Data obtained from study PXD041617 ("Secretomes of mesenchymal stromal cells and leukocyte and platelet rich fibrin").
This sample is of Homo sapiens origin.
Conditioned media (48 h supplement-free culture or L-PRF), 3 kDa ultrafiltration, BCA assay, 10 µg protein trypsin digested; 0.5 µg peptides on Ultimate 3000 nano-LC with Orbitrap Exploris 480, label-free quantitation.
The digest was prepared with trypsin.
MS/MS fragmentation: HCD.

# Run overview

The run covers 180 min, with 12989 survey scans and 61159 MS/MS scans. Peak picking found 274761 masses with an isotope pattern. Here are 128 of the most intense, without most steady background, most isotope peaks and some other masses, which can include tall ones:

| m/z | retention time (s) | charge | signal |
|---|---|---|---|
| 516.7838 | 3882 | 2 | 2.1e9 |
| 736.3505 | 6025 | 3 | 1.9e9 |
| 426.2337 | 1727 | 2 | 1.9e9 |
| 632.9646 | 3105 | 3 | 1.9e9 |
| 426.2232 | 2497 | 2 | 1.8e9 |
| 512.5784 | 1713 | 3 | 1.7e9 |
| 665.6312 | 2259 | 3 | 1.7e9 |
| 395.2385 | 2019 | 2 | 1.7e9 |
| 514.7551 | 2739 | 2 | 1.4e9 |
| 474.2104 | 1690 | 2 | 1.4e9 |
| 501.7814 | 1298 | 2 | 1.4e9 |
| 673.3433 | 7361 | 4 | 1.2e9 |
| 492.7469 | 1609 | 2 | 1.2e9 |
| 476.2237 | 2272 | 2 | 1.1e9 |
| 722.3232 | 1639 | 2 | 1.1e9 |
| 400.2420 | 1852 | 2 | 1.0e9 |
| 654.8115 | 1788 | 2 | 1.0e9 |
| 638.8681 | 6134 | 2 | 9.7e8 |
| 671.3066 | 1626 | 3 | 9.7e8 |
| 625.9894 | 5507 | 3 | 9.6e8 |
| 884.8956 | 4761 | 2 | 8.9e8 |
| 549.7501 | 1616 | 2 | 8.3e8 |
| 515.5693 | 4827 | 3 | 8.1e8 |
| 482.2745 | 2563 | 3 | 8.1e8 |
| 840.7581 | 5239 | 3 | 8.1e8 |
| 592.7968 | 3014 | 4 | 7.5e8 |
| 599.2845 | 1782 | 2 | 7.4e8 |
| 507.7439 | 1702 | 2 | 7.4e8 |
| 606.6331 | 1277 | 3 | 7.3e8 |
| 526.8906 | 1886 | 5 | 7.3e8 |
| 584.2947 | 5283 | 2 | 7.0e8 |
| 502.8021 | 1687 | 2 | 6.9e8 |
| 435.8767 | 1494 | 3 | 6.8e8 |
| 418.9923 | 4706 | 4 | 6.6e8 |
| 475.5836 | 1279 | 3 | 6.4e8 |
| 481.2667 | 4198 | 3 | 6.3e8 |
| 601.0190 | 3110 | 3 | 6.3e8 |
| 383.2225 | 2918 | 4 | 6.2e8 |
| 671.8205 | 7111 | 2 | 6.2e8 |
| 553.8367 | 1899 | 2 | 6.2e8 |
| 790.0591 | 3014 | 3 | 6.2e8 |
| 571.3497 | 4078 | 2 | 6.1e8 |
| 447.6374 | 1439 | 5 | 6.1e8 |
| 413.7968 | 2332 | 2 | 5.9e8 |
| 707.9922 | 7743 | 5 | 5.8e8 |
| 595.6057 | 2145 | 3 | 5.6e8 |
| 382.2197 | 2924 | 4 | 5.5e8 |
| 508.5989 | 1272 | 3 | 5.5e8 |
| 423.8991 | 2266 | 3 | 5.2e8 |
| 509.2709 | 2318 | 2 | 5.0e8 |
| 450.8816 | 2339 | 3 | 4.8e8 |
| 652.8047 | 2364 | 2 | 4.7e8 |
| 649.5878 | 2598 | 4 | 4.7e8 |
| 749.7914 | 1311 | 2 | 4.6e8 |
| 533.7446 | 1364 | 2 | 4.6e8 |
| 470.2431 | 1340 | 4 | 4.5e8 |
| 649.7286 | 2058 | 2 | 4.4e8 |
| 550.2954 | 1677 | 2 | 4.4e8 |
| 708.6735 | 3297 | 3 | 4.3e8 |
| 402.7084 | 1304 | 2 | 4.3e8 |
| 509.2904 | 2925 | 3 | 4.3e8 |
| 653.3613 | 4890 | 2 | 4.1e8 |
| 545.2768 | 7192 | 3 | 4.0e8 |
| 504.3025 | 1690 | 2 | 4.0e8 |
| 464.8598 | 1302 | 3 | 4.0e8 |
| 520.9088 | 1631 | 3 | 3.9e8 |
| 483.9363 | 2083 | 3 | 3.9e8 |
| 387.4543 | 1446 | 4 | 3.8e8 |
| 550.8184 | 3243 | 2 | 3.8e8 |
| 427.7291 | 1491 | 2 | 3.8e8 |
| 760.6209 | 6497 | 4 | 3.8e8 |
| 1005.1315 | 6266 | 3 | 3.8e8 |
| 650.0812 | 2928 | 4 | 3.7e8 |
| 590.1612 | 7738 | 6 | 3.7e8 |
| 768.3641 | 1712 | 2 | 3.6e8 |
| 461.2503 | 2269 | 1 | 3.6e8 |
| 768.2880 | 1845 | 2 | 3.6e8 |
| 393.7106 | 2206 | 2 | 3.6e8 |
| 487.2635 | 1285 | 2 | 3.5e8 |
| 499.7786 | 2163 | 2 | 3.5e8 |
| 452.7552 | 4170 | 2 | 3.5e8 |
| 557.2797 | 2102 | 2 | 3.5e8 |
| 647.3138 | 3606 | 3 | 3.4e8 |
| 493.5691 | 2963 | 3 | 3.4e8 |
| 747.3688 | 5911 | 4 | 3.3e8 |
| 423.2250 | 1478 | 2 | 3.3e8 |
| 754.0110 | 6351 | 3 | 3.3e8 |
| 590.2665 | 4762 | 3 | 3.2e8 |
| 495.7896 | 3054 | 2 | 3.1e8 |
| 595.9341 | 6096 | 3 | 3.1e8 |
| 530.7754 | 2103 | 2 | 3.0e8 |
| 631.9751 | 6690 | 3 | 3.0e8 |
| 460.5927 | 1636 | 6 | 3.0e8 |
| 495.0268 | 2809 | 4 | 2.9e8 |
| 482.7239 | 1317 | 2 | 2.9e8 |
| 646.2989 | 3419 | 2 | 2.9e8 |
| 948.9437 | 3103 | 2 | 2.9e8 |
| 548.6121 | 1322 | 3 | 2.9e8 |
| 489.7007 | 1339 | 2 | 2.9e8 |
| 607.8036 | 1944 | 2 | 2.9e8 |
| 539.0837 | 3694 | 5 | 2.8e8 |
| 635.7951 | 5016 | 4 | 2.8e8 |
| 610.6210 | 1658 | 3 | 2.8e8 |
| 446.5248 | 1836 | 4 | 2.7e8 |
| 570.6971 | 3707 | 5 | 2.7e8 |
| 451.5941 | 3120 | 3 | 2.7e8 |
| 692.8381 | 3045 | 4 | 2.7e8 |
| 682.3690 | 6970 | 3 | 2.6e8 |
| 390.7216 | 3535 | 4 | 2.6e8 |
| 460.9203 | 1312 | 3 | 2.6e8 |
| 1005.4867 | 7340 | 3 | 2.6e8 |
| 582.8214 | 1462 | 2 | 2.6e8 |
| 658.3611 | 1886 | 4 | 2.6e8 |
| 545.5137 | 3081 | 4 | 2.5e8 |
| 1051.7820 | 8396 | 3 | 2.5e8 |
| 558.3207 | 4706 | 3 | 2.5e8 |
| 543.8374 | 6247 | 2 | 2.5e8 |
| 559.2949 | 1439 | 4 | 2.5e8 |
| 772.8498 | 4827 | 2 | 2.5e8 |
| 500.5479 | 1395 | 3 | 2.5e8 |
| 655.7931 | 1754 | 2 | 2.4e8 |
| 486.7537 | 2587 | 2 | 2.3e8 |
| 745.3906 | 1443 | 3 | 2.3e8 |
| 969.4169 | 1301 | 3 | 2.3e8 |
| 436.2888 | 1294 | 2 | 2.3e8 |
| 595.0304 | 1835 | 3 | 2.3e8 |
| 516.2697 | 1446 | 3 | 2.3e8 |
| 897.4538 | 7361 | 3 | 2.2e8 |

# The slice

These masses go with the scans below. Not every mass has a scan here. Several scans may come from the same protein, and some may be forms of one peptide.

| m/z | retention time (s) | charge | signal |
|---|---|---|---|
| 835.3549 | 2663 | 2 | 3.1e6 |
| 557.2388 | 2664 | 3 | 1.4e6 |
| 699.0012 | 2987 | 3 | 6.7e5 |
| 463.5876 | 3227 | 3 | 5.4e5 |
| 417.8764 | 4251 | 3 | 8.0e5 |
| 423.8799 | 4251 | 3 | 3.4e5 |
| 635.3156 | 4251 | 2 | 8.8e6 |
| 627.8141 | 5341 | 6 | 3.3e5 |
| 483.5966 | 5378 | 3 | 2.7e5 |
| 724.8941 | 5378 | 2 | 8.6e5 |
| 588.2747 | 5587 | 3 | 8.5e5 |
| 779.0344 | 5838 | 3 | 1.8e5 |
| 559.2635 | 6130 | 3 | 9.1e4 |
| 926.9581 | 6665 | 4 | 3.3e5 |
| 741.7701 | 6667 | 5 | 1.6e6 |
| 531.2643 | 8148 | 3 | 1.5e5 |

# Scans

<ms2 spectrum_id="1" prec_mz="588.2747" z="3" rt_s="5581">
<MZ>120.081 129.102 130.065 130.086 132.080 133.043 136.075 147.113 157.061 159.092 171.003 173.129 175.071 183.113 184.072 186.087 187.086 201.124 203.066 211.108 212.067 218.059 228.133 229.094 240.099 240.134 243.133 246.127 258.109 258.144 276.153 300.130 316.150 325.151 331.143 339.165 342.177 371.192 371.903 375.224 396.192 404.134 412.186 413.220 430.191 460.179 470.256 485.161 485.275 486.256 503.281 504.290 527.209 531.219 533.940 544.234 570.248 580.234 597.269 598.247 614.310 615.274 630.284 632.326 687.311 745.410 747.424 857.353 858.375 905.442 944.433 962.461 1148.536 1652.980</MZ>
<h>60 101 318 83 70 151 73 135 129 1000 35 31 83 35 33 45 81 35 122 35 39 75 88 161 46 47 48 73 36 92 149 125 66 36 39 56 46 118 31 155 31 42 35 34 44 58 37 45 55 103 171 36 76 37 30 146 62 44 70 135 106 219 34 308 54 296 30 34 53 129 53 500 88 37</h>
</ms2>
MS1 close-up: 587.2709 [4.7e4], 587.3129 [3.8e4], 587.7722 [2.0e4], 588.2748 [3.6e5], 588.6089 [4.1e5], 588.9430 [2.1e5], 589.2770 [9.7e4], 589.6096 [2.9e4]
Ions assigned: 147.113 y(1) +K, 276.153 y(2) +E, 375.224 y(3) +V, 503.281 y(4) +Q, 632.326 y(5) +E, 745.410 y(6) +L, 905.442 y(7) +C[Carbamidomethyl], 962.461 y(8) +G, 1148.536 y(9) +W, 203.066 b(2) +SD, 316.150 b(3) +I, 430.191 b(4) +N, 544.234 b(5) +N, 615.274 b(6) +A, 858.375 b(8) +WG, 129.102 y(1)-H2O, 130.086 y(1)-NH3, 258.144 y(2)-H2O, 485.275 y(4)-H2O, 486.256 y(4)-NH3, 614.310 y(5)-H2O, 412.186 b(4)-H2O, 527.209 b(5)-NH3, 597.269 b(6)-H2O, 598.247 b(6)-NH3, 175.071 a(2), 186.087 internal NA, 218.059 internal GC[Carbamidomethyl], 228.133 internal IN, 229.094 internal NN, 240.099 internal EQ-H2O, 243.133 internal LE, 258.109 internal EQ, 300.130 internal NNA, 331.143 internal GC[Carbamidomethyl]L, 342.177 internal INN, 371.192 internal LEQ, 531.219 internal C[Carbamidomethyl]LEQ, 133.043 imm(C(cam)), 159.092 imm(W)
Leading candidate: SDINNAWGC[Carbamidomethyl]LEQVEK, probability 0.99
Protein: Alpha-actinin-1 (ACTN1, P12814)

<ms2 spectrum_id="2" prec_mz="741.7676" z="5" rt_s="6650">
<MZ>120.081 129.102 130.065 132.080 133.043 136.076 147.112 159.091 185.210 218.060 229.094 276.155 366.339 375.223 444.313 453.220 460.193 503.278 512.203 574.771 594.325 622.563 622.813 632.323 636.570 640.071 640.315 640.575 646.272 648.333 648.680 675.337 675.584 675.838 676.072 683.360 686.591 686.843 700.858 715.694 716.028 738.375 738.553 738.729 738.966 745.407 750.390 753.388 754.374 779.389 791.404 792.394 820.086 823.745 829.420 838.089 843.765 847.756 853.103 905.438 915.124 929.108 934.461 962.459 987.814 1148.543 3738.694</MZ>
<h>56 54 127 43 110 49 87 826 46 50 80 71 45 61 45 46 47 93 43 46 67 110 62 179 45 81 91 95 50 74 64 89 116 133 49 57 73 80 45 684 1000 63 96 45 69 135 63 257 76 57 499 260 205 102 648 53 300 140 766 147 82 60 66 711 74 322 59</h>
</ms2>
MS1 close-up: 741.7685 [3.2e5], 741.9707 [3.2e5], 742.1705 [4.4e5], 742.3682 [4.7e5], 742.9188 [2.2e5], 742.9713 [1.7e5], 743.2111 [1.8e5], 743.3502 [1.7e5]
Relative to scan 1, this peptide measures about 1942.00 Da heavier. Recurring here: scan 1's y(2), y(3), y(4), y(5), y(6), y(7), y(8) and y(9).
Ions assigned: 147.112 y(1) +K, 276.155 y(2) +E, 375.223 y(3) +V, 503.278 y(4) +Q, 632.323 y(5) +E, 745.407 y(6) +L, 905.438 y(7) +C[Carbamidomethyl], 453.220 y(7)++, 962.459 y(8) +G, 1148.543 y(9) +W, 574.771 y(9)++, 750.390 b(13)++, 648.333 b(17)+++, 715.694 b(19)+++ +SD, 753.388 b(20)+++ +I, 791.404 b(21)+++ +N, 829.420 b(22)+++ +N, 853.103 b(23)+++ +A, 915.124 b(24)+++ +W, 129.102 y(1)-H2O, 218.060 internal GC[Carbamidomethyl], 229.094 internal NN, 120.081 imm(F), 133.043 imm(C(cam)), 159.091 imm(W), 716.028 b(19)+++ isotope
Leading candidate: LRLSNRPAFMPSEGRMVSDINNAWGC[Carbamidomethyl]LEQVEK, probability 0.90
Protein: Alpha-actinin-1 (ACTN1, P12814)

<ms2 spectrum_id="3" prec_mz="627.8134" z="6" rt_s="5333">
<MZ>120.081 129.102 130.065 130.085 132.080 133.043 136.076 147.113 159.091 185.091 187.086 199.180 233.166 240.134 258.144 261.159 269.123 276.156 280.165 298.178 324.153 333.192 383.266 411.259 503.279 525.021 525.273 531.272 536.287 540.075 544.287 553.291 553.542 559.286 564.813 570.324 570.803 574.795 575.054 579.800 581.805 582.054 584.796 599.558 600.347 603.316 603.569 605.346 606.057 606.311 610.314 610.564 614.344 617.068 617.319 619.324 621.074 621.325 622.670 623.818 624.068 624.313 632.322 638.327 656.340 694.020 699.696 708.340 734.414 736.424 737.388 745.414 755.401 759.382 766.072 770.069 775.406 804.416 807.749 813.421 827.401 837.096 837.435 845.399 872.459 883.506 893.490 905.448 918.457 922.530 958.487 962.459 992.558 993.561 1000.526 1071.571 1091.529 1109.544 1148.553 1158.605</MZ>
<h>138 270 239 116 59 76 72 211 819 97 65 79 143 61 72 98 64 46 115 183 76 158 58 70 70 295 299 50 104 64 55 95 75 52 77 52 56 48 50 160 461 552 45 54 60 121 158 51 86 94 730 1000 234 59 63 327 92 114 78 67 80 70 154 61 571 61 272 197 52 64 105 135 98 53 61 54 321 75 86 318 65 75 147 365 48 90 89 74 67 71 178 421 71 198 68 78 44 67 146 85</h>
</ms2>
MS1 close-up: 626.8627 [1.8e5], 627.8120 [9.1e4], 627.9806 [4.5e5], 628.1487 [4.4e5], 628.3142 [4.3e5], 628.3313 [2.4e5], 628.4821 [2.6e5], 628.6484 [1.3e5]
Ions assigned: 147.113 y(1) +K, 276.156 y(2) +E, 503.279 y(4) +QV, 632.322 y(5) +E, 745.414 y(6) +L, 905.448 y(7) +C[Carbamidomethyl], 962.459 y(8) +G, 1148.553 y(9) +W, 1000.526 b(17)++, 129.102 y(1)-H2O, 130.085 y(1)-NH3, 258.144 y(2)-H2O, 120.081 imm(F), 133.043 imm(C(cam)), 159.091 imm(W)
Leading candidate: [Carbamidomethyl]-LRLSNRPAFMPSEGRMVSDINNAWGC[Carbamidomethyl]LEQVEK, probability 0.20; LRLSNRPAFM[Carbamidomethyl]PSEGRMVSDINNAWGC[Carbamidomethyl]LEQVEK, probability 0.05
The site of the modification is ambiguous.
Protein: Alpha-actinin-1 (ACTN1, P12814), if the peptide is right

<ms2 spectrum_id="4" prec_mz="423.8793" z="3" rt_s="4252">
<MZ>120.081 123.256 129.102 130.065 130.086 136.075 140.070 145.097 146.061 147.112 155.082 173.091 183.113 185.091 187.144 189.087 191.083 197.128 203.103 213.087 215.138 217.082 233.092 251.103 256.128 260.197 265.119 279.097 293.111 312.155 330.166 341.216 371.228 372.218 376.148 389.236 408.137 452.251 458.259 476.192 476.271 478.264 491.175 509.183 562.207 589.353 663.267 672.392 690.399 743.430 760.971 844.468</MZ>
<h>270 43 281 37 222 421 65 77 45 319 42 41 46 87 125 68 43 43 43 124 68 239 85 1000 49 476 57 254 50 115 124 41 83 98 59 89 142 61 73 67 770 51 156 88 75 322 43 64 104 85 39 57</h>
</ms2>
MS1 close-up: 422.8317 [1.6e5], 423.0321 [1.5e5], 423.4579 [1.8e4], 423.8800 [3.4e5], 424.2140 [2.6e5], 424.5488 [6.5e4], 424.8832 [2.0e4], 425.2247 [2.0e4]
Ions assigned: 147.112 y(1) +K, 260.197 y(2) +I, 389.236 y(3) +E, 476.271 y(4) +S, 589.353 y(5) +L, 690.399 y(6) +T, 279.097 b(2) +DY, 408.137 b(3) +E, 509.183 b(4) +T, 129.102 y(1)-H2O, 130.086 y(1)-NH3, 371.228 y(3)-H2O, 372.218 y(3)-NH3, 458.259 y(4)-H2O, 672.392 y(6)-H2O, 743.430 y(7)-H2O, 844.468 y(8)-H2O, 491.175 b(4)-H2O, 562.207 b(5)-H2O, 663.267 b(6)-H2O, 251.103 a(2), 145.097 internal TA-CO, 155.082 internal TA-H2O, 173.091 internal TA, 187.144 internal TL-CO, 189.087 internal SE-CO, 197.128 internal TL-H2O, 215.138 internal TL, 217.082 internal SE, 265.119 internal YE-CO, 293.111 internal YE, 312.155 internal LSE-H2O, 330.166 internal LSE, 136.075 imm(Y)
Leading candidate: DYETATLSEIK, probability 0.99
Protein: Alpha-actinin-1 (ACTN1, P12814)

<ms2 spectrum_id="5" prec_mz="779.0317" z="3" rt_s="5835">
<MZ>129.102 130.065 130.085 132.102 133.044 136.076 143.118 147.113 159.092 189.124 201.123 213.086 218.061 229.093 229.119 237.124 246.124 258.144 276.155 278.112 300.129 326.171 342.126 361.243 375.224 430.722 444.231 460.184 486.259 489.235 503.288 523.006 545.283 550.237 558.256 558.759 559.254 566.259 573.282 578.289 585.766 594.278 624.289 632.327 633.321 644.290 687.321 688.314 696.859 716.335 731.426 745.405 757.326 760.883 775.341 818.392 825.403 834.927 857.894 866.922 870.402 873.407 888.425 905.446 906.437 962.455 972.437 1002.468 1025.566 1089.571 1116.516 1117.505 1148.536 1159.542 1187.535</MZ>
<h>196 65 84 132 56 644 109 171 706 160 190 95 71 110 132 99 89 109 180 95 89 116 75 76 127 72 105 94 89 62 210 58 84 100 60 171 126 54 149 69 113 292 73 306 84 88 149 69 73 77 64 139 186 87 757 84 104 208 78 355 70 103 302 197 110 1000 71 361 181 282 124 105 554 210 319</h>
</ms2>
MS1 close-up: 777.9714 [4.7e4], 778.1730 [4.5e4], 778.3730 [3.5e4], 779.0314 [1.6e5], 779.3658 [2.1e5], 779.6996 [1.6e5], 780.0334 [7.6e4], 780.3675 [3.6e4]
Against scan 1, this peptide measures about 572.27 Da heavier. The peaks in common include scan 1's y(2), y(3), y(4), y(5), y(6), y(7), y(8) and y(9). Shifted by that mass: scan 1's b(2) to 775.341 (b(7) here), b(3) to 888.425 (b(8) here), b(4) to 1002.468 (b(9) here), b(5) to 1116.516 (b(10) here), b(6) to 1187.535 (b(11) here).
Ions assigned: 147.113 y(1) +K, 276.155 y(2) +E, 375.224 y(3) +V, 503.288 y(4) +Q, 632.327 y(5) +E, 745.405 y(6) +L, 905.446 y(7) +C[Carbamidomethyl], 962.455 y(8) +G, 1148.536 y(9) +W, 573.282 b(5), 775.341 b(7) +SD, 888.425 b(8) +I, 1002.468 b(9) +N, 1116.516 b(10) +N, 558.759 b(10)++, 1187.535 b(11) +A, 594.278 b(11)++, 687.321 b(12)++ +W, 129.102 y(1)-H2O, 130.085 y(1)-NH3, 258.144 y(2)-H2O, 486.259 y(4)-NH3, 566.259 y(9)-NH3++, 873.407 y(15)-NH3++, 229.093 b(4)-NH3++, 757.326 b(7)-H2O, 870.402 b(8)-H2O, 550.237 b(10)-NH3++, 585.766 b(11)-NH3++, 972.437 b(17)-NH3++, 545.283 a(5), 201.123 internal DI-CO, 218.061 internal GC[Carbamidomethyl], 229.119 internal DI, 300.129 internal NNA, 460.184 internal GC[Carbamidomethyl]LE, 133.044 imm(C(cam)), 159.092 imm(W)
Leading candidate: EGRMVSDINNAWGC[Carbamidomethyl]LEQVEK, probability 0.99
Protein: Alpha-actinin-1 (ACTN1, P12814)

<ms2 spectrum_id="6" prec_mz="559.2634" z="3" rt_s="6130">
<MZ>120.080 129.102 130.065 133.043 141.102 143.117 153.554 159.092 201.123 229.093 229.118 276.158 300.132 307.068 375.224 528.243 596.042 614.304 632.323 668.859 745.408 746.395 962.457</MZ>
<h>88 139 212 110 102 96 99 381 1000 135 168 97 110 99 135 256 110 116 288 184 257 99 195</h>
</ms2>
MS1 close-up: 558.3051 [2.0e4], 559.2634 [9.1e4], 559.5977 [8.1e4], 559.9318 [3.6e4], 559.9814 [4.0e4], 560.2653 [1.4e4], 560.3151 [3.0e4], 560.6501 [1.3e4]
Relative to scan 1, this peptide measures about 87.03 Da lighter. The peaks in common include scan 1's y(2), y(3), y(5), y(6) and y(8). Moved by the same mass: scan 1's b(3) to 229.118 (b(2) here), b(6) to 528.243 (b(5) here).
Ions assigned: 276.158 y(2) +EK, 375.224 y(3) +V, 632.323 y(5) +EQ, 745.408 y(6) +L, 962.457 y(8) +GC[Carbamidomethyl], 229.118 b(2) +DI, 528.243 b(5) +NNA, 129.102 y(1)-H2O, 614.304 y(5)-H2O, 201.123 a(2), 229.093 internal NN, 300.132 internal NNA, 133.043 imm(C(cam)), 159.092 imm(W)
Leading candidate: DINNAWGC[Carbamidomethyl]LEQVEK, probability 0.99
Protein: Alpha-actinin-1 (ACTN1, P12814)

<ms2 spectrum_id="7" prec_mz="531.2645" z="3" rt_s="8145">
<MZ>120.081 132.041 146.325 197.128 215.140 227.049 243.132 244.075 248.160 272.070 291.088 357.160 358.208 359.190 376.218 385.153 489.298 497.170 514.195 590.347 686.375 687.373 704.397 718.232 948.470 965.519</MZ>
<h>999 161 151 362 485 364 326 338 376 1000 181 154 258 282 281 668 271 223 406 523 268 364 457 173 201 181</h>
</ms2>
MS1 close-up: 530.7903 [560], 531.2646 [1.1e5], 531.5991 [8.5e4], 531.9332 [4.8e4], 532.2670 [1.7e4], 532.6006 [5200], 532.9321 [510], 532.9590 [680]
Ions assigned: 248.160 y(2) +TK, 376.218 y(3) +Q, 489.298 y(4) +L, 590.347 y(5) +T, 704.397 y(6) +N, 965.519 y(8) +NF, 272.070 b(2) +C[Carbamidomethyl]Q[Ammonia-loss], 385.153 b(3) +L, 514.195 b(4) +E, 358.208 y(3)-H2O, 359.190 y(3)-NH3, 686.375 y(6)-H2O, 687.373 y(6)-NH3, 948.470 y(8)-NH3, 497.170 b(4)-NH3, 244.075 a(2), 357.160 a(3), 197.128 internal TL-H2O, 215.140 internal TL, 243.132 internal LE, 120.081 imm(F)
Leading candidate: C[Carbamidomethyl]Q[Ammonia-loss]LEINFNTLQTK, probability 0.75
Protein: Alpha-actinin-1 (ACTN1, P12814) (or a close relative), if the peptide is right

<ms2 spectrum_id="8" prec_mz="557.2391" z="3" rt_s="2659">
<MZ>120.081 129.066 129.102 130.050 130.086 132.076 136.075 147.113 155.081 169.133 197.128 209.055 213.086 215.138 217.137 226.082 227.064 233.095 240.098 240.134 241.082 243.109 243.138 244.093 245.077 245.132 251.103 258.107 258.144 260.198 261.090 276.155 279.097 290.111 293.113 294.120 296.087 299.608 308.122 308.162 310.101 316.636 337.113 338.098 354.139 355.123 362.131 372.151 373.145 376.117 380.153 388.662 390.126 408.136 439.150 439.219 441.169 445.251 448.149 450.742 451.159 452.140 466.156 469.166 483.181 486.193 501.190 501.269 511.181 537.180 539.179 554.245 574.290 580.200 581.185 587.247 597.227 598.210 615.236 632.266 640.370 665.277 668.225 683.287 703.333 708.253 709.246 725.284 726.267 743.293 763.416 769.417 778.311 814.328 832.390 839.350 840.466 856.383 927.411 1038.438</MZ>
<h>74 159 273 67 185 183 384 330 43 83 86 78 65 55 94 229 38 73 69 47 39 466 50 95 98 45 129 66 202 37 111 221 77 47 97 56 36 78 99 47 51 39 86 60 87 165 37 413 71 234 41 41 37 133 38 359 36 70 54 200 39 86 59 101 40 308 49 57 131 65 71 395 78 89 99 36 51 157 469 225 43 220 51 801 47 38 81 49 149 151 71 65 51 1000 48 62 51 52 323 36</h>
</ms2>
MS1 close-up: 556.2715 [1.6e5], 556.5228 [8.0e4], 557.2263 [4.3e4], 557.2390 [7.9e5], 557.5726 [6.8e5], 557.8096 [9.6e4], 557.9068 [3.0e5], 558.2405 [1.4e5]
Ions assigned: 147.113 y(1) +K, 276.155 y(2) +E, 439.219 y(3) +Y, 554.245 y(4) +D, 683.287 y(5) +E, 814.328 y(6) +M, 927.411 y(7) +L, 243.109 b(2) +NQ, 372.151 b(3) +E, 486.193 b(4) +N, 615.236 b(5) +E, 743.293 b(6) +Q, 856.383 b(7) +L, 129.102 y(1)-H2O, 130.086 y(1)-NH3, 258.144 y(2)-H2O, 665.277 y(5)-H2O, 1038.438 y(8)-NH3, 226.082 b(2)-NH3, 354.139 b(3)-H2O, 355.123 b(3)-NH3, 469.166 b(4)-NH3, 597.227 b(5)-H2O, 598.210 b(5)-NH3, 725.284 b(6)-H2O, 726.267 b(6)-NH3, 839.350 b(7)-NH3, 217.137 internal LM-CO, 227.064 internal ED-H2O, 233.095 internal ME-CO, 240.098 internal QE-H2O, 244.093 internal EN, 245.077 internal ED, 245.132 internal LM, 251.103 internal DY-CO, 258.107 internal QE, 261.090 internal ME, 279.097 internal DY, 293.113 internal YE, 376.117 internal MED, 408.136 internal EDY, 501.190 internal QENE, 537.180 internal EDYE, 539.179 internal MEDY, 136.075 imm(Y)
Leading candidate: NQENEQLMEDYEK, probability 0.99
Protein: Alpha-actinin-1 (ACTN1, P12814)

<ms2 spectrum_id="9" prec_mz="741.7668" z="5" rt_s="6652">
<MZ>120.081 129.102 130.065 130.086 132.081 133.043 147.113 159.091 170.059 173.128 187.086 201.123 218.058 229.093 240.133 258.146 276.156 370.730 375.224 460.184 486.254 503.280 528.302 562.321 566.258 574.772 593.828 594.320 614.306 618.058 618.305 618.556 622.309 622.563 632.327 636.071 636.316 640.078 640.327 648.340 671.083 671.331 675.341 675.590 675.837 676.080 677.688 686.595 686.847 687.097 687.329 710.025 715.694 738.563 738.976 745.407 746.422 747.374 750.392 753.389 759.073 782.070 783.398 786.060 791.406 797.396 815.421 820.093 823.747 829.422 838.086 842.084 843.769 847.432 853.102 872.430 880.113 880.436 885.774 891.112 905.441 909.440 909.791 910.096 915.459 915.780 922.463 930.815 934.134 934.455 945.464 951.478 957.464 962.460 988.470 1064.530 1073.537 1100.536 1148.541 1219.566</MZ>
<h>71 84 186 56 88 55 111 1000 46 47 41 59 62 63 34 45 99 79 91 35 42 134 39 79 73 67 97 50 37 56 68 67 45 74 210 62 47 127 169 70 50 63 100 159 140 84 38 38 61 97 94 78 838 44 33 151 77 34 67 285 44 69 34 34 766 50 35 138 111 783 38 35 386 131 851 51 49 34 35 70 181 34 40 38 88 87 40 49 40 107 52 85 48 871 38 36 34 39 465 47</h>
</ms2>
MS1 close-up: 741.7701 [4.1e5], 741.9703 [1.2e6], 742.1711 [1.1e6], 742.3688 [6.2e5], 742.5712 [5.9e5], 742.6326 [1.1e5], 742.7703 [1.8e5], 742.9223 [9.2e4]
The same precursor as scan 2 and at about the same time. Shared peaks include scan 2's y(3), y(4), y(5), y(6), y(7), y(8), y(9) and y(9)++.
Ions assigned: 147.113 y(1) +K, 276.156 y(2) +E, 375.224 y(3) +V, 503.280 y(4) +Q, 632.327 y(5) +E, 745.407 y(6) +L, 905.441 y(7) +C[Carbamidomethyl], 962.460 y(8) +G, 1148.541 y(9) +W, 574.772 y(9)++, 1219.566 y(10) +A, 370.730 b(6)++, 528.302 b(9)++ +PAF, 593.828 b(10)++ +M, 750.392 b(13)++ +PSE, 922.463 b(16)++ +GRM, 648.340 b(17)+++ +V, 715.694 b(19)+++ +SD, 753.389 b(20)+++ +I, 791.406 b(21)+++ +N, 829.422 b(22)+++ +N, 853.102 b(23)+++ +A, 934.134 b(25)+++ +WG, 129.102 y(1)-H2O, 130.086 y(1)-NH3, 258.146 y(2)-H2O, 486.254 y(4)-NH3, 614.306 y(5)-H2O, 566.258 y(9)-NH3++, 1064.530 b(19)-NH3++, 173.128 internal LS-CO, 201.123 internal LS, 218.058 internal GC[Carbamidomethyl], 229.093 internal NN, 460.184 internal GC[Carbamidomethyl]LE, 120.081 imm(F), 133.043 imm(C(cam)), 159.091 imm(W)
Leading candidate: LRLSNRPAFMPSEGRMVSDINNAWGC[Carbamidomethyl]LEQVEK, probability 0.99
Protein: Alpha-actinin-1 (ACTN1, P12814)

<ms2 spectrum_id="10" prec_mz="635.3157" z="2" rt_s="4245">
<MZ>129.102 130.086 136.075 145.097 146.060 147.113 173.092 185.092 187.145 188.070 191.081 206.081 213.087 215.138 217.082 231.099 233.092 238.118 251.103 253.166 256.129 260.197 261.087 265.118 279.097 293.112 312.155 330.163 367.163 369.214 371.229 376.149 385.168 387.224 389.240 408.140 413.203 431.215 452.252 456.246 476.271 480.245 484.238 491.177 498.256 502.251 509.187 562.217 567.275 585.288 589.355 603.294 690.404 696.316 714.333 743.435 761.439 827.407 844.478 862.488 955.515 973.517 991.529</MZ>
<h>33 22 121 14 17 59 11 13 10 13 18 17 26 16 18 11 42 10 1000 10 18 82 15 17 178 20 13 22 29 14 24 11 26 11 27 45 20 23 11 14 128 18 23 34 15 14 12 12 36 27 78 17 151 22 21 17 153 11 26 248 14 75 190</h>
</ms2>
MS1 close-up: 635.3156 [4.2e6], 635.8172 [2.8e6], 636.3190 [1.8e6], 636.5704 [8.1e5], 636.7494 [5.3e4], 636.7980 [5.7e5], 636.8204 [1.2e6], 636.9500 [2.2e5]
Same neutral mass as scan 4, at another charge and at about the same time. Shared peaks include that scan's b(3), b(4), y(1), y(2), y(3), y(4), y(5) and y(6).
Ions assigned: 147.113 y(1) +K, 260.197 y(2) +I, 389.240 y(3) +E, 476.271 y(4) +S, 589.355 y(5) +L, 690.404 y(6) +T, 761.439 y(7) +A, 862.488 y(8) +T, 991.529 y(9) +E, 279.097 b(2) +DY, 408.140 b(3) +E, 509.187 b(4) +T, 129.102 y(1)-H2O, 130.086 y(1)-NH3, 371.229 y(3)-H2O, 743.435 y(7)-H2O, 844.478 y(8)-H2O, 973.517 y(9)-H2O, 261.087 b(2)-H2O, 491.177 b(4)-H2O, 562.217 b(5)-H2O, 251.103 a(2), 145.097 internal TA-CO, 173.092 internal TA, 187.145 internal TL-CO, 213.087 internal ET-H2O, 215.138 internal TL, 217.082 internal SE, 231.099 internal ET, 265.118 internal YE-CO, 293.112 internal YE, 312.155 internal LSE-H2O, 330.163 internal LSE, 387.224 internal TATL, 431.215 internal TLSE, 136.075 imm(Y)
Leading candidate: DYETATLSEIK, probability 0.99
Protein: Alpha-actinin-1 (ACTN1, P12814)

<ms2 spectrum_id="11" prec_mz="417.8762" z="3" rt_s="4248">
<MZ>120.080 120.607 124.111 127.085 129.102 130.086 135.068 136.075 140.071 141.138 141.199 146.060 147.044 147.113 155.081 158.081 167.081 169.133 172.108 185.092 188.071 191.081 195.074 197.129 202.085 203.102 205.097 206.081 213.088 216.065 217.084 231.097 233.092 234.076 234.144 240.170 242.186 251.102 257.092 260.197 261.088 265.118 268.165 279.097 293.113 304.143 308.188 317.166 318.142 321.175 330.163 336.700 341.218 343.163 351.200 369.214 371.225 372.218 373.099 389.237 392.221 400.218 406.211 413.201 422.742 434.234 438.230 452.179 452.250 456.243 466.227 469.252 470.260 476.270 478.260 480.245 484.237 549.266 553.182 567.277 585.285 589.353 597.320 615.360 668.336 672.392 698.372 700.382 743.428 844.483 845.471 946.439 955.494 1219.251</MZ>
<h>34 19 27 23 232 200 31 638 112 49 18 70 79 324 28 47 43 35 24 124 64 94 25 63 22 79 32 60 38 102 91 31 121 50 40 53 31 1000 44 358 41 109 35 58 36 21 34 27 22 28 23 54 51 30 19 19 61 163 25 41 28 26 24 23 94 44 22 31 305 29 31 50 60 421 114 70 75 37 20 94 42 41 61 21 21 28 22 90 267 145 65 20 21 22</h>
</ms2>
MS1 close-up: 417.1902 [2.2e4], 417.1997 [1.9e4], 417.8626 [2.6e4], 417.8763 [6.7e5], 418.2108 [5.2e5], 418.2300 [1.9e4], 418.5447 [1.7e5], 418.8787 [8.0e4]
Against scan 4, the neutral mass is about 18.01 Da lighter. Recurring here: that scan's b(2), y(1), y(2), y(3), y(4) and y(5). Moved by the same mass: scan 4's y(6) to 672.392.
Ions assigned: 147.113 y(1) +K, 260.197 y(2) +I, 389.237 y(3) +E, 476.270 y(4) +S, 589.353 y(5) +L, 672.392 y(6) +T[Dehydrated], 336.700 y(6)++, 743.428 y(7) +A, 372.218 y(7)++, 844.483 y(8) +T, 422.742 y(8)++, 279.097 b(2) +DY, 129.102 y(1)-H2O, 130.086 y(1)-NH3, 242.186 y(2)-H2O, 371.225 y(3)-H2O, 478.260 y(9)-H2O++, 261.088 b(2)-H2O, 251.102 a(2), 127.085 internal AT[Dehydrated]-CO, 155.081 internal AT[Dehydrated], 169.133 internal T[Dehydrated]L-CO, 197.129 internal T[Dehydrated]L, 203.102 internal ET-CO, 213.088 internal ET-H2O, 217.084 internal SE, 231.097 internal ET, 265.118 internal YE-CO, 268.165 internal AT[Dehydrated]L, 293.113 internal YE, 330.163 internal LSE, 369.214 internal TAT[Dehydrated]L, 413.201 internal T[Dehydrated]LSE, 136.075 imm(Y)
Leading candidate: DYETAT[Dehydrated]LSEIK, probability 0.90
Protein: Alpha-actinin-1 (ACTN1, P12814)

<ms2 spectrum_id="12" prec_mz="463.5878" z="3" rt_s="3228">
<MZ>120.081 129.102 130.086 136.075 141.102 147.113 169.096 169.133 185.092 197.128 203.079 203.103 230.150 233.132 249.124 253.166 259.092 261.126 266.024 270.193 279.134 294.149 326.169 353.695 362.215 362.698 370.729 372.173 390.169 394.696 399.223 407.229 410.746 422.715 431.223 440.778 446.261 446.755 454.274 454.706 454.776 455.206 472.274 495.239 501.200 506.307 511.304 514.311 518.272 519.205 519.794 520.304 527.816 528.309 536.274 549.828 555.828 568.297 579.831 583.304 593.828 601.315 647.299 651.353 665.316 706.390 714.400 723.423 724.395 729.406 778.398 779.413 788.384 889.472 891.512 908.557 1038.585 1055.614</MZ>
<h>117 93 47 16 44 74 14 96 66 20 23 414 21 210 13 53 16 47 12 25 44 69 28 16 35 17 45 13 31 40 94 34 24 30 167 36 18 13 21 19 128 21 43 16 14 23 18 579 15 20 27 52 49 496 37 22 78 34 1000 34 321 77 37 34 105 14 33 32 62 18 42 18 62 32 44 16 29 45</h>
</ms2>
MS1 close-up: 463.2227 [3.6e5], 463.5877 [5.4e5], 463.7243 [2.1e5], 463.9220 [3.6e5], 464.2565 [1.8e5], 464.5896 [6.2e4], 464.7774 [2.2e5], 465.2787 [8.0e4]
Ions assigned: 203.103 y(2) +PS, 270.193 b(2) +LR, 370.729 b(6)++, 454.776 b(8)++ +PA, 1055.614 b(9) +F, 528.309 b(9)++, 593.828 b(10)++ +M, 185.092 y(2)-H2O, 788.384 y(7)-NH3, 394.696 y(7)-NH3++, 253.166 b(2)-NH3, 723.423 b(6)-NH3, 362.215 b(6)-NH3++, 410.746 b(7)-NH3++, 891.512 b(8)-NH3, 446.261 b(8)-NH3++, 1038.585 b(9)-NH3, 519.794 b(9)-NH3++, 120.081 imm(F)
Leading candidate: LRISNRPAFMPS, probability 0.45; LRLSNRPAFMPS, probability 0.45
Leucine and isoleucine cannot be told apart here.
Protein: Alpha-actinin-1 (ACTN1, P12814) (or a close relative)

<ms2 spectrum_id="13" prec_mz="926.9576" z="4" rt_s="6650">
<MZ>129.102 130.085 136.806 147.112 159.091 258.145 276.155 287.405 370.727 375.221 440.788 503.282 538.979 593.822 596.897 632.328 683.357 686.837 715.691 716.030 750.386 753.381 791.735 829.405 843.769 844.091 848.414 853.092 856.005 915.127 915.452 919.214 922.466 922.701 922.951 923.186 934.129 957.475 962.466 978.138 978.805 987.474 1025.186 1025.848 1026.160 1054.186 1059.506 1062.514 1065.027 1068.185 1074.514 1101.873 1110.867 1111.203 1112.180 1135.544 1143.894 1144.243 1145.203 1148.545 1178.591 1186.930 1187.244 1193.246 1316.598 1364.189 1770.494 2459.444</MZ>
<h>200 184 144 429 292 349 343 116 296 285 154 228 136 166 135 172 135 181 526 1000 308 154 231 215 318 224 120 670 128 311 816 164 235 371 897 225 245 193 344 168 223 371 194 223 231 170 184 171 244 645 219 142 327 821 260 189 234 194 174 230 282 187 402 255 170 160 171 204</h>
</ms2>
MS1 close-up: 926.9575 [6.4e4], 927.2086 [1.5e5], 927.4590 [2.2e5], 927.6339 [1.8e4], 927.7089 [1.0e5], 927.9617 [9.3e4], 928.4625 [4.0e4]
The same neutral mass as scan 2, in a different charge state and at about the same time. Recurring here: scan 2's b(24)+++, y(1), y(2), y(3), y(4), y(5), y(8) and y(9).
Ions assigned: 147.112 y(1) +K, 276.155 y(2) +E, 375.221 y(3) +V, 503.282 y(4) +Q, 632.328 y(5) +E, 962.466 y(8) +GC[Carbamidomethyl]L, 1148.545 y(9) +W, 370.727 b(6)++, 593.822 b(10)++, 750.386 b(13)++ +PSE, 922.466 b(16)++ +GRM, 715.691 b(19)+++ +VSD, 753.381 b(20)+++ +I, 829.405 b(22)+++ +NN, 853.092 b(23)+++ +A, 915.127 b(24)+++ +W, 934.129 b(25)+++ +G, 987.474 b(26)+++ +C[Carbamidomethyl], 1025.186 b(27)+++ +L, 1068.185 b(28)+++ +E, 1110.867 b(29)+++ +Q, 1143.894 b(30)+++ +V, 1186.930 b(31)+++ +E, 129.102 y(1)-H2O, 130.085 y(1)-NH3, 258.145 y(2)-H2O, 1316.598 y(11)-NH3, 922.701 precursor-NH3++++, 159.091 imm(W), 716.030 b(19)+++ isotope, 922.951 precursor-NH3++++ isotope, 1111.203 b(29)+++ isotope
Leading candidate: LRLSNRPAFMPSEGRMVSDINNAWGC[Carbamidomethyl]LEQVEK, probability 0.99
Protein: Alpha-actinin-1 (ACTN1, P12814)

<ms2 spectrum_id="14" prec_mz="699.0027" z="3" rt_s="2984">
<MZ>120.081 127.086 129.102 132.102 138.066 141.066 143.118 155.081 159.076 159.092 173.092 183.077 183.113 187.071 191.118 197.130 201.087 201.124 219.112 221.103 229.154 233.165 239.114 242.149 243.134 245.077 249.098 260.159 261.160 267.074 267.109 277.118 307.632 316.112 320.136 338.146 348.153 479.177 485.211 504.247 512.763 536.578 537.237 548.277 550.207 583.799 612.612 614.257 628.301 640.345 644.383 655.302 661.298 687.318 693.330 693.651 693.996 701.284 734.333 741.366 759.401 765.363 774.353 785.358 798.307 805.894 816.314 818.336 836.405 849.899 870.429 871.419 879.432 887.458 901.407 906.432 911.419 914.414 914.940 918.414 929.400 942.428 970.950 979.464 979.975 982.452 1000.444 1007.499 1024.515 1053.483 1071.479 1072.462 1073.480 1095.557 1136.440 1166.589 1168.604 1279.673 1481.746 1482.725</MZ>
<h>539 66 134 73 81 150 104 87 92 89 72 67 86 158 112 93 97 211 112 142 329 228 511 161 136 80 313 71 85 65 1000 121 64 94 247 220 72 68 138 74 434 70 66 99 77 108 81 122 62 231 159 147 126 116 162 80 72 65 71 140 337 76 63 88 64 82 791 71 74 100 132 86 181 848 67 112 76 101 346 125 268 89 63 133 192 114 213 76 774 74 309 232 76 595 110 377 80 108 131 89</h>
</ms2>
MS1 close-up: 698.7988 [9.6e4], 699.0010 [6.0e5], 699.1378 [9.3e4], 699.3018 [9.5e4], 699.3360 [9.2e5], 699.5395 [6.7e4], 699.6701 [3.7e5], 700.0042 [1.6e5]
Ions assigned: 132.102 y(1) +I, 260.159 y(2) +Q, 644.383 y(5) +RVE, 759.401 y(6) +D, 887.458 y(7) +Q, 1024.515 y(8) +H, 512.763 y(8)++, 1095.557 y(9) +A, 548.277 y(9)++, 1166.589 y(10) +A, 583.799 y(10)++, 1279.673 y(11) +L, 640.345 y(11)++, 1481.746 y(13) +SD, 741.366 y(13)++, 805.894 y(14)++ +E, 879.432 y(15)++ +F, 914.940 y(16)++ +A, 979.464 y(17)++ +E, 267.109 b(2) +HE, 338.146 b(3) +A, 485.211 b(4) +F, 614.257 b(5) +E, 307.632 b(5)++, 701.284 b(6) +S, 816.314 b(7) +D, 929.400 b(8) +L, 1000.444 b(9) +A, 1071.479 b(10) +A, 918.414 b(16)++, 982.452 b(17)++ +Q, 242.149 y(2)-H2O, 243.134 y(2)-NH3, 870.429 y(7)-NH3, 1007.499 y(8)-NH3, 504.247 y(8)-NH3++, 906.432 y(16)-NH3++, 970.950 y(17)-NH3++, 249.098 b(2)-H2O, 320.136 b(3)-H2O, 798.307 b(7)-H2O, 239.114 a(2), 901.407 a(8), 693.330 precursor-NH3+++, 173.092 internal EA-CO, 183.077 internal EA-H2O, 191.118 internal AF-CO, 201.087 internal EA, 219.112 internal AF, 277.118 internal FE, 348.153 internal EAF, 479.177 internal FESD, 120.081 imm(F)
Leading candidate: HEAFESDLAAHQDRVEQI, probability 0.99
Protein: Alpha-actinin-1 (ACTN1, P12814) (or a close relative)

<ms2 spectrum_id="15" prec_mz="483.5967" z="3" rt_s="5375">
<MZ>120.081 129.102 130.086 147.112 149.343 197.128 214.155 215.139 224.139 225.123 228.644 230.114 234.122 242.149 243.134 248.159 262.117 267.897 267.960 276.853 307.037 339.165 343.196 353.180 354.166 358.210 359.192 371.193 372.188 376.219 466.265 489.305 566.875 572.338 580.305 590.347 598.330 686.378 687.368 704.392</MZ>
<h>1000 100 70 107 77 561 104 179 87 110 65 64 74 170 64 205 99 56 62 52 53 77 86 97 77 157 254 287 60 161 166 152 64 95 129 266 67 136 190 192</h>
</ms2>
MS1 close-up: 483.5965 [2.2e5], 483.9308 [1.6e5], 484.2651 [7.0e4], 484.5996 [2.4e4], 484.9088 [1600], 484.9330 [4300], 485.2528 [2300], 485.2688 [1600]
Ions assigned: 147.112 y(1) +K, 248.159 y(2) +T, 376.219 y(3) +Q, 489.305 y(4) +L, 590.347 y(5) +T, 704.392 y(6) +N, 242.149 b(2) +QL, 371.193 b(3) +E, 598.330 b(5) +IN, 129.102 y(1)-H2O, 130.086 y(1)-NH3, 358.210 y(3)-H2O, 359.192 y(3)-NH3, 572.338 y(5)-H2O, 686.378 y(6)-H2O, 687.368 y(6)-NH3, 224.139 b(2)-H2O, 225.123 b(2)-NH3, 353.180 b(3)-H2O, 354.166 b(3)-NH3, 466.265 b(4)-H2O, 580.305 b(5)-H2O, 214.155 a(2), 343.196 a(3), 197.128 internal TL-H2O, 215.139 internal TL, 230.114 internal QT, 234.122 internal NF-CO, 243.134 internal LE, 262.117 internal NF, 120.081 imm(F)
Leading candidate: QLEINFNTLQTK, probability 0.99
Protein: Alpha-actinin-1 (ACTN1, P12814) (or a close relative)

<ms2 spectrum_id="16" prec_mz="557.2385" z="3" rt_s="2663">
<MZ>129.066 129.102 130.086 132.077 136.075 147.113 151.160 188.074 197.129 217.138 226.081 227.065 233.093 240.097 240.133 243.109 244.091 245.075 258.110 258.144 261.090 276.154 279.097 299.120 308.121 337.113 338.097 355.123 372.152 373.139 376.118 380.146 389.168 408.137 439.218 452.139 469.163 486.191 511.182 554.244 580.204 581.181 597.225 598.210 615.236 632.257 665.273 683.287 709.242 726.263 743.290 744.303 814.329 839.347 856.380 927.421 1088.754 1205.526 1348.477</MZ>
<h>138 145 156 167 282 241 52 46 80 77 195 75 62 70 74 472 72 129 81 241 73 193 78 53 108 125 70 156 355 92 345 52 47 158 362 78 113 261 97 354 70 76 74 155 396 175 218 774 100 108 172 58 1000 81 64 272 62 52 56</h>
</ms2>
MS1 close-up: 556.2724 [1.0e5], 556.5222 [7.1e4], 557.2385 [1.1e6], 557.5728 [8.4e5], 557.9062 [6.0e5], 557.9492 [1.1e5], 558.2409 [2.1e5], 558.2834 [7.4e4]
Same precursor as scan 8 and at about the same time. Shared peaks include scan 8's b(7), y(1), y(2), y(3), y(4), y(5), y(6) and y(7).
Ions assigned: 147.113 y(1) +K, 276.154 y(2) +E, 439.218 y(3) +Y, 554.244 y(4) +D, 683.287 y(5) +E, 814.329 y(6) +M, 927.421 y(7) +L, 243.109 b(2) +NQ, 372.152 b(3) +E, 486.191 b(4) +N, 615.236 b(5) +E, 743.290 b(6) +Q, 856.380 b(7) +L, 129.102 y(1)-H2O, 130.086 y(1)-NH3, 258.144 y(2)-H2O, 665.273 y(5)-H2O, 226.081 b(2)-NH3, 355.123 b(3)-NH3, 469.163 b(4)-NH3, 597.225 b(5)-H2O, 598.210 b(5)-NH3, 726.263 b(6)-NH3, 839.347 b(7)-NH3, 227.065 internal ED-H2O, 233.093 internal ME-CO, 240.097 internal QE-H2O, 244.091 internal EN, 245.075 internal ED, 258.110 internal QE, 261.090 internal ME, 279.097 internal DY, 376.118 internal MED, 408.137 internal EDY, 136.075 imm(Y)
Leading candidate: NQENEQLMEDYEK, probability 0.99
Protein: Alpha-actinin-1 (ACTN1, P12814)

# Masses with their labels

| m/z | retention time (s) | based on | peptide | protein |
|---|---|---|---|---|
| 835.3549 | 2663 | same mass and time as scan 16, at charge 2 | NQENEQLMEDYEK | ACTN1 |
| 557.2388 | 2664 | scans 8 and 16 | NQENEQLMEDYEK | ACTN1 |
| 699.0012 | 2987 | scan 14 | HEAFESDLAAHQDRVEQI | ACTN1 (or a close relative) |
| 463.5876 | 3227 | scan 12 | LRISNRPAFMPS (I or L uncertain) | ACTN1 (or a close relative) |
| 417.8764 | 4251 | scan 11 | DYETAT[Dehydrated]LSEIK | ACTN1 |
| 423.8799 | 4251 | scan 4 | DYETATLSEIK | ACTN1 |
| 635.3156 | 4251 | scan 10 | DYETATLSEIK | ACTN1 |
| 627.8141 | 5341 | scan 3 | [Carbamidomethyl]-LRLSNRPAFMPSEGRMVSDINNAWGC[Carbamidomethyl]LEQVEK (only a guess) | ACTN1, if the peptide is right |
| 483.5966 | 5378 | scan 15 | QLEINFNTLQTK | ACTN1 (or a close relative) |
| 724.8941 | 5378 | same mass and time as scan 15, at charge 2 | QLEINFNTLQTK | ACTN1 (or a close relative) |
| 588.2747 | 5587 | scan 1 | SDINNAWGC[Carbamidomethyl]LEQVEK | ACTN1 |
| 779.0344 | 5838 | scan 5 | EGRMVSDINNAWGC[Carbamidomethyl]LEQVEK | ACTN1 |
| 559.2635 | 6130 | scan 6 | DINNAWGC[Carbamidomethyl]LEQVEK | ACTN1 |
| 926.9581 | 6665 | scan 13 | LRLSNRPAFMPSEGRMVSDINNAWGC[Carbamidomethyl]LEQVEK | ACTN1 |
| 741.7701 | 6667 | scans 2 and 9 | LRLSNRPAFMPSEGRMVSDINNAWGC[Carbamidomethyl]LEQVEK | ACTN1 |
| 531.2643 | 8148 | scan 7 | C[Carbamidomethyl]Q[Ammonia-loss]LEINFNTLQTK (uncertain) | ACTN1 (or a close relative), if the peptide is right |

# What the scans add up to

- Scans 1, 2, 4, 5, 6, 8, 9, 10, 11, 12, 13, 14, 15 and 16: 9 peptides of Alpha-actinin-1 (ACTN1, P12814). These scans cover residues 269-281, 333-376, 421-431 and 437-454 of its 892 residues. 3 of the peptides could also come from a close relative. Scans 3 and 7 may belong here too.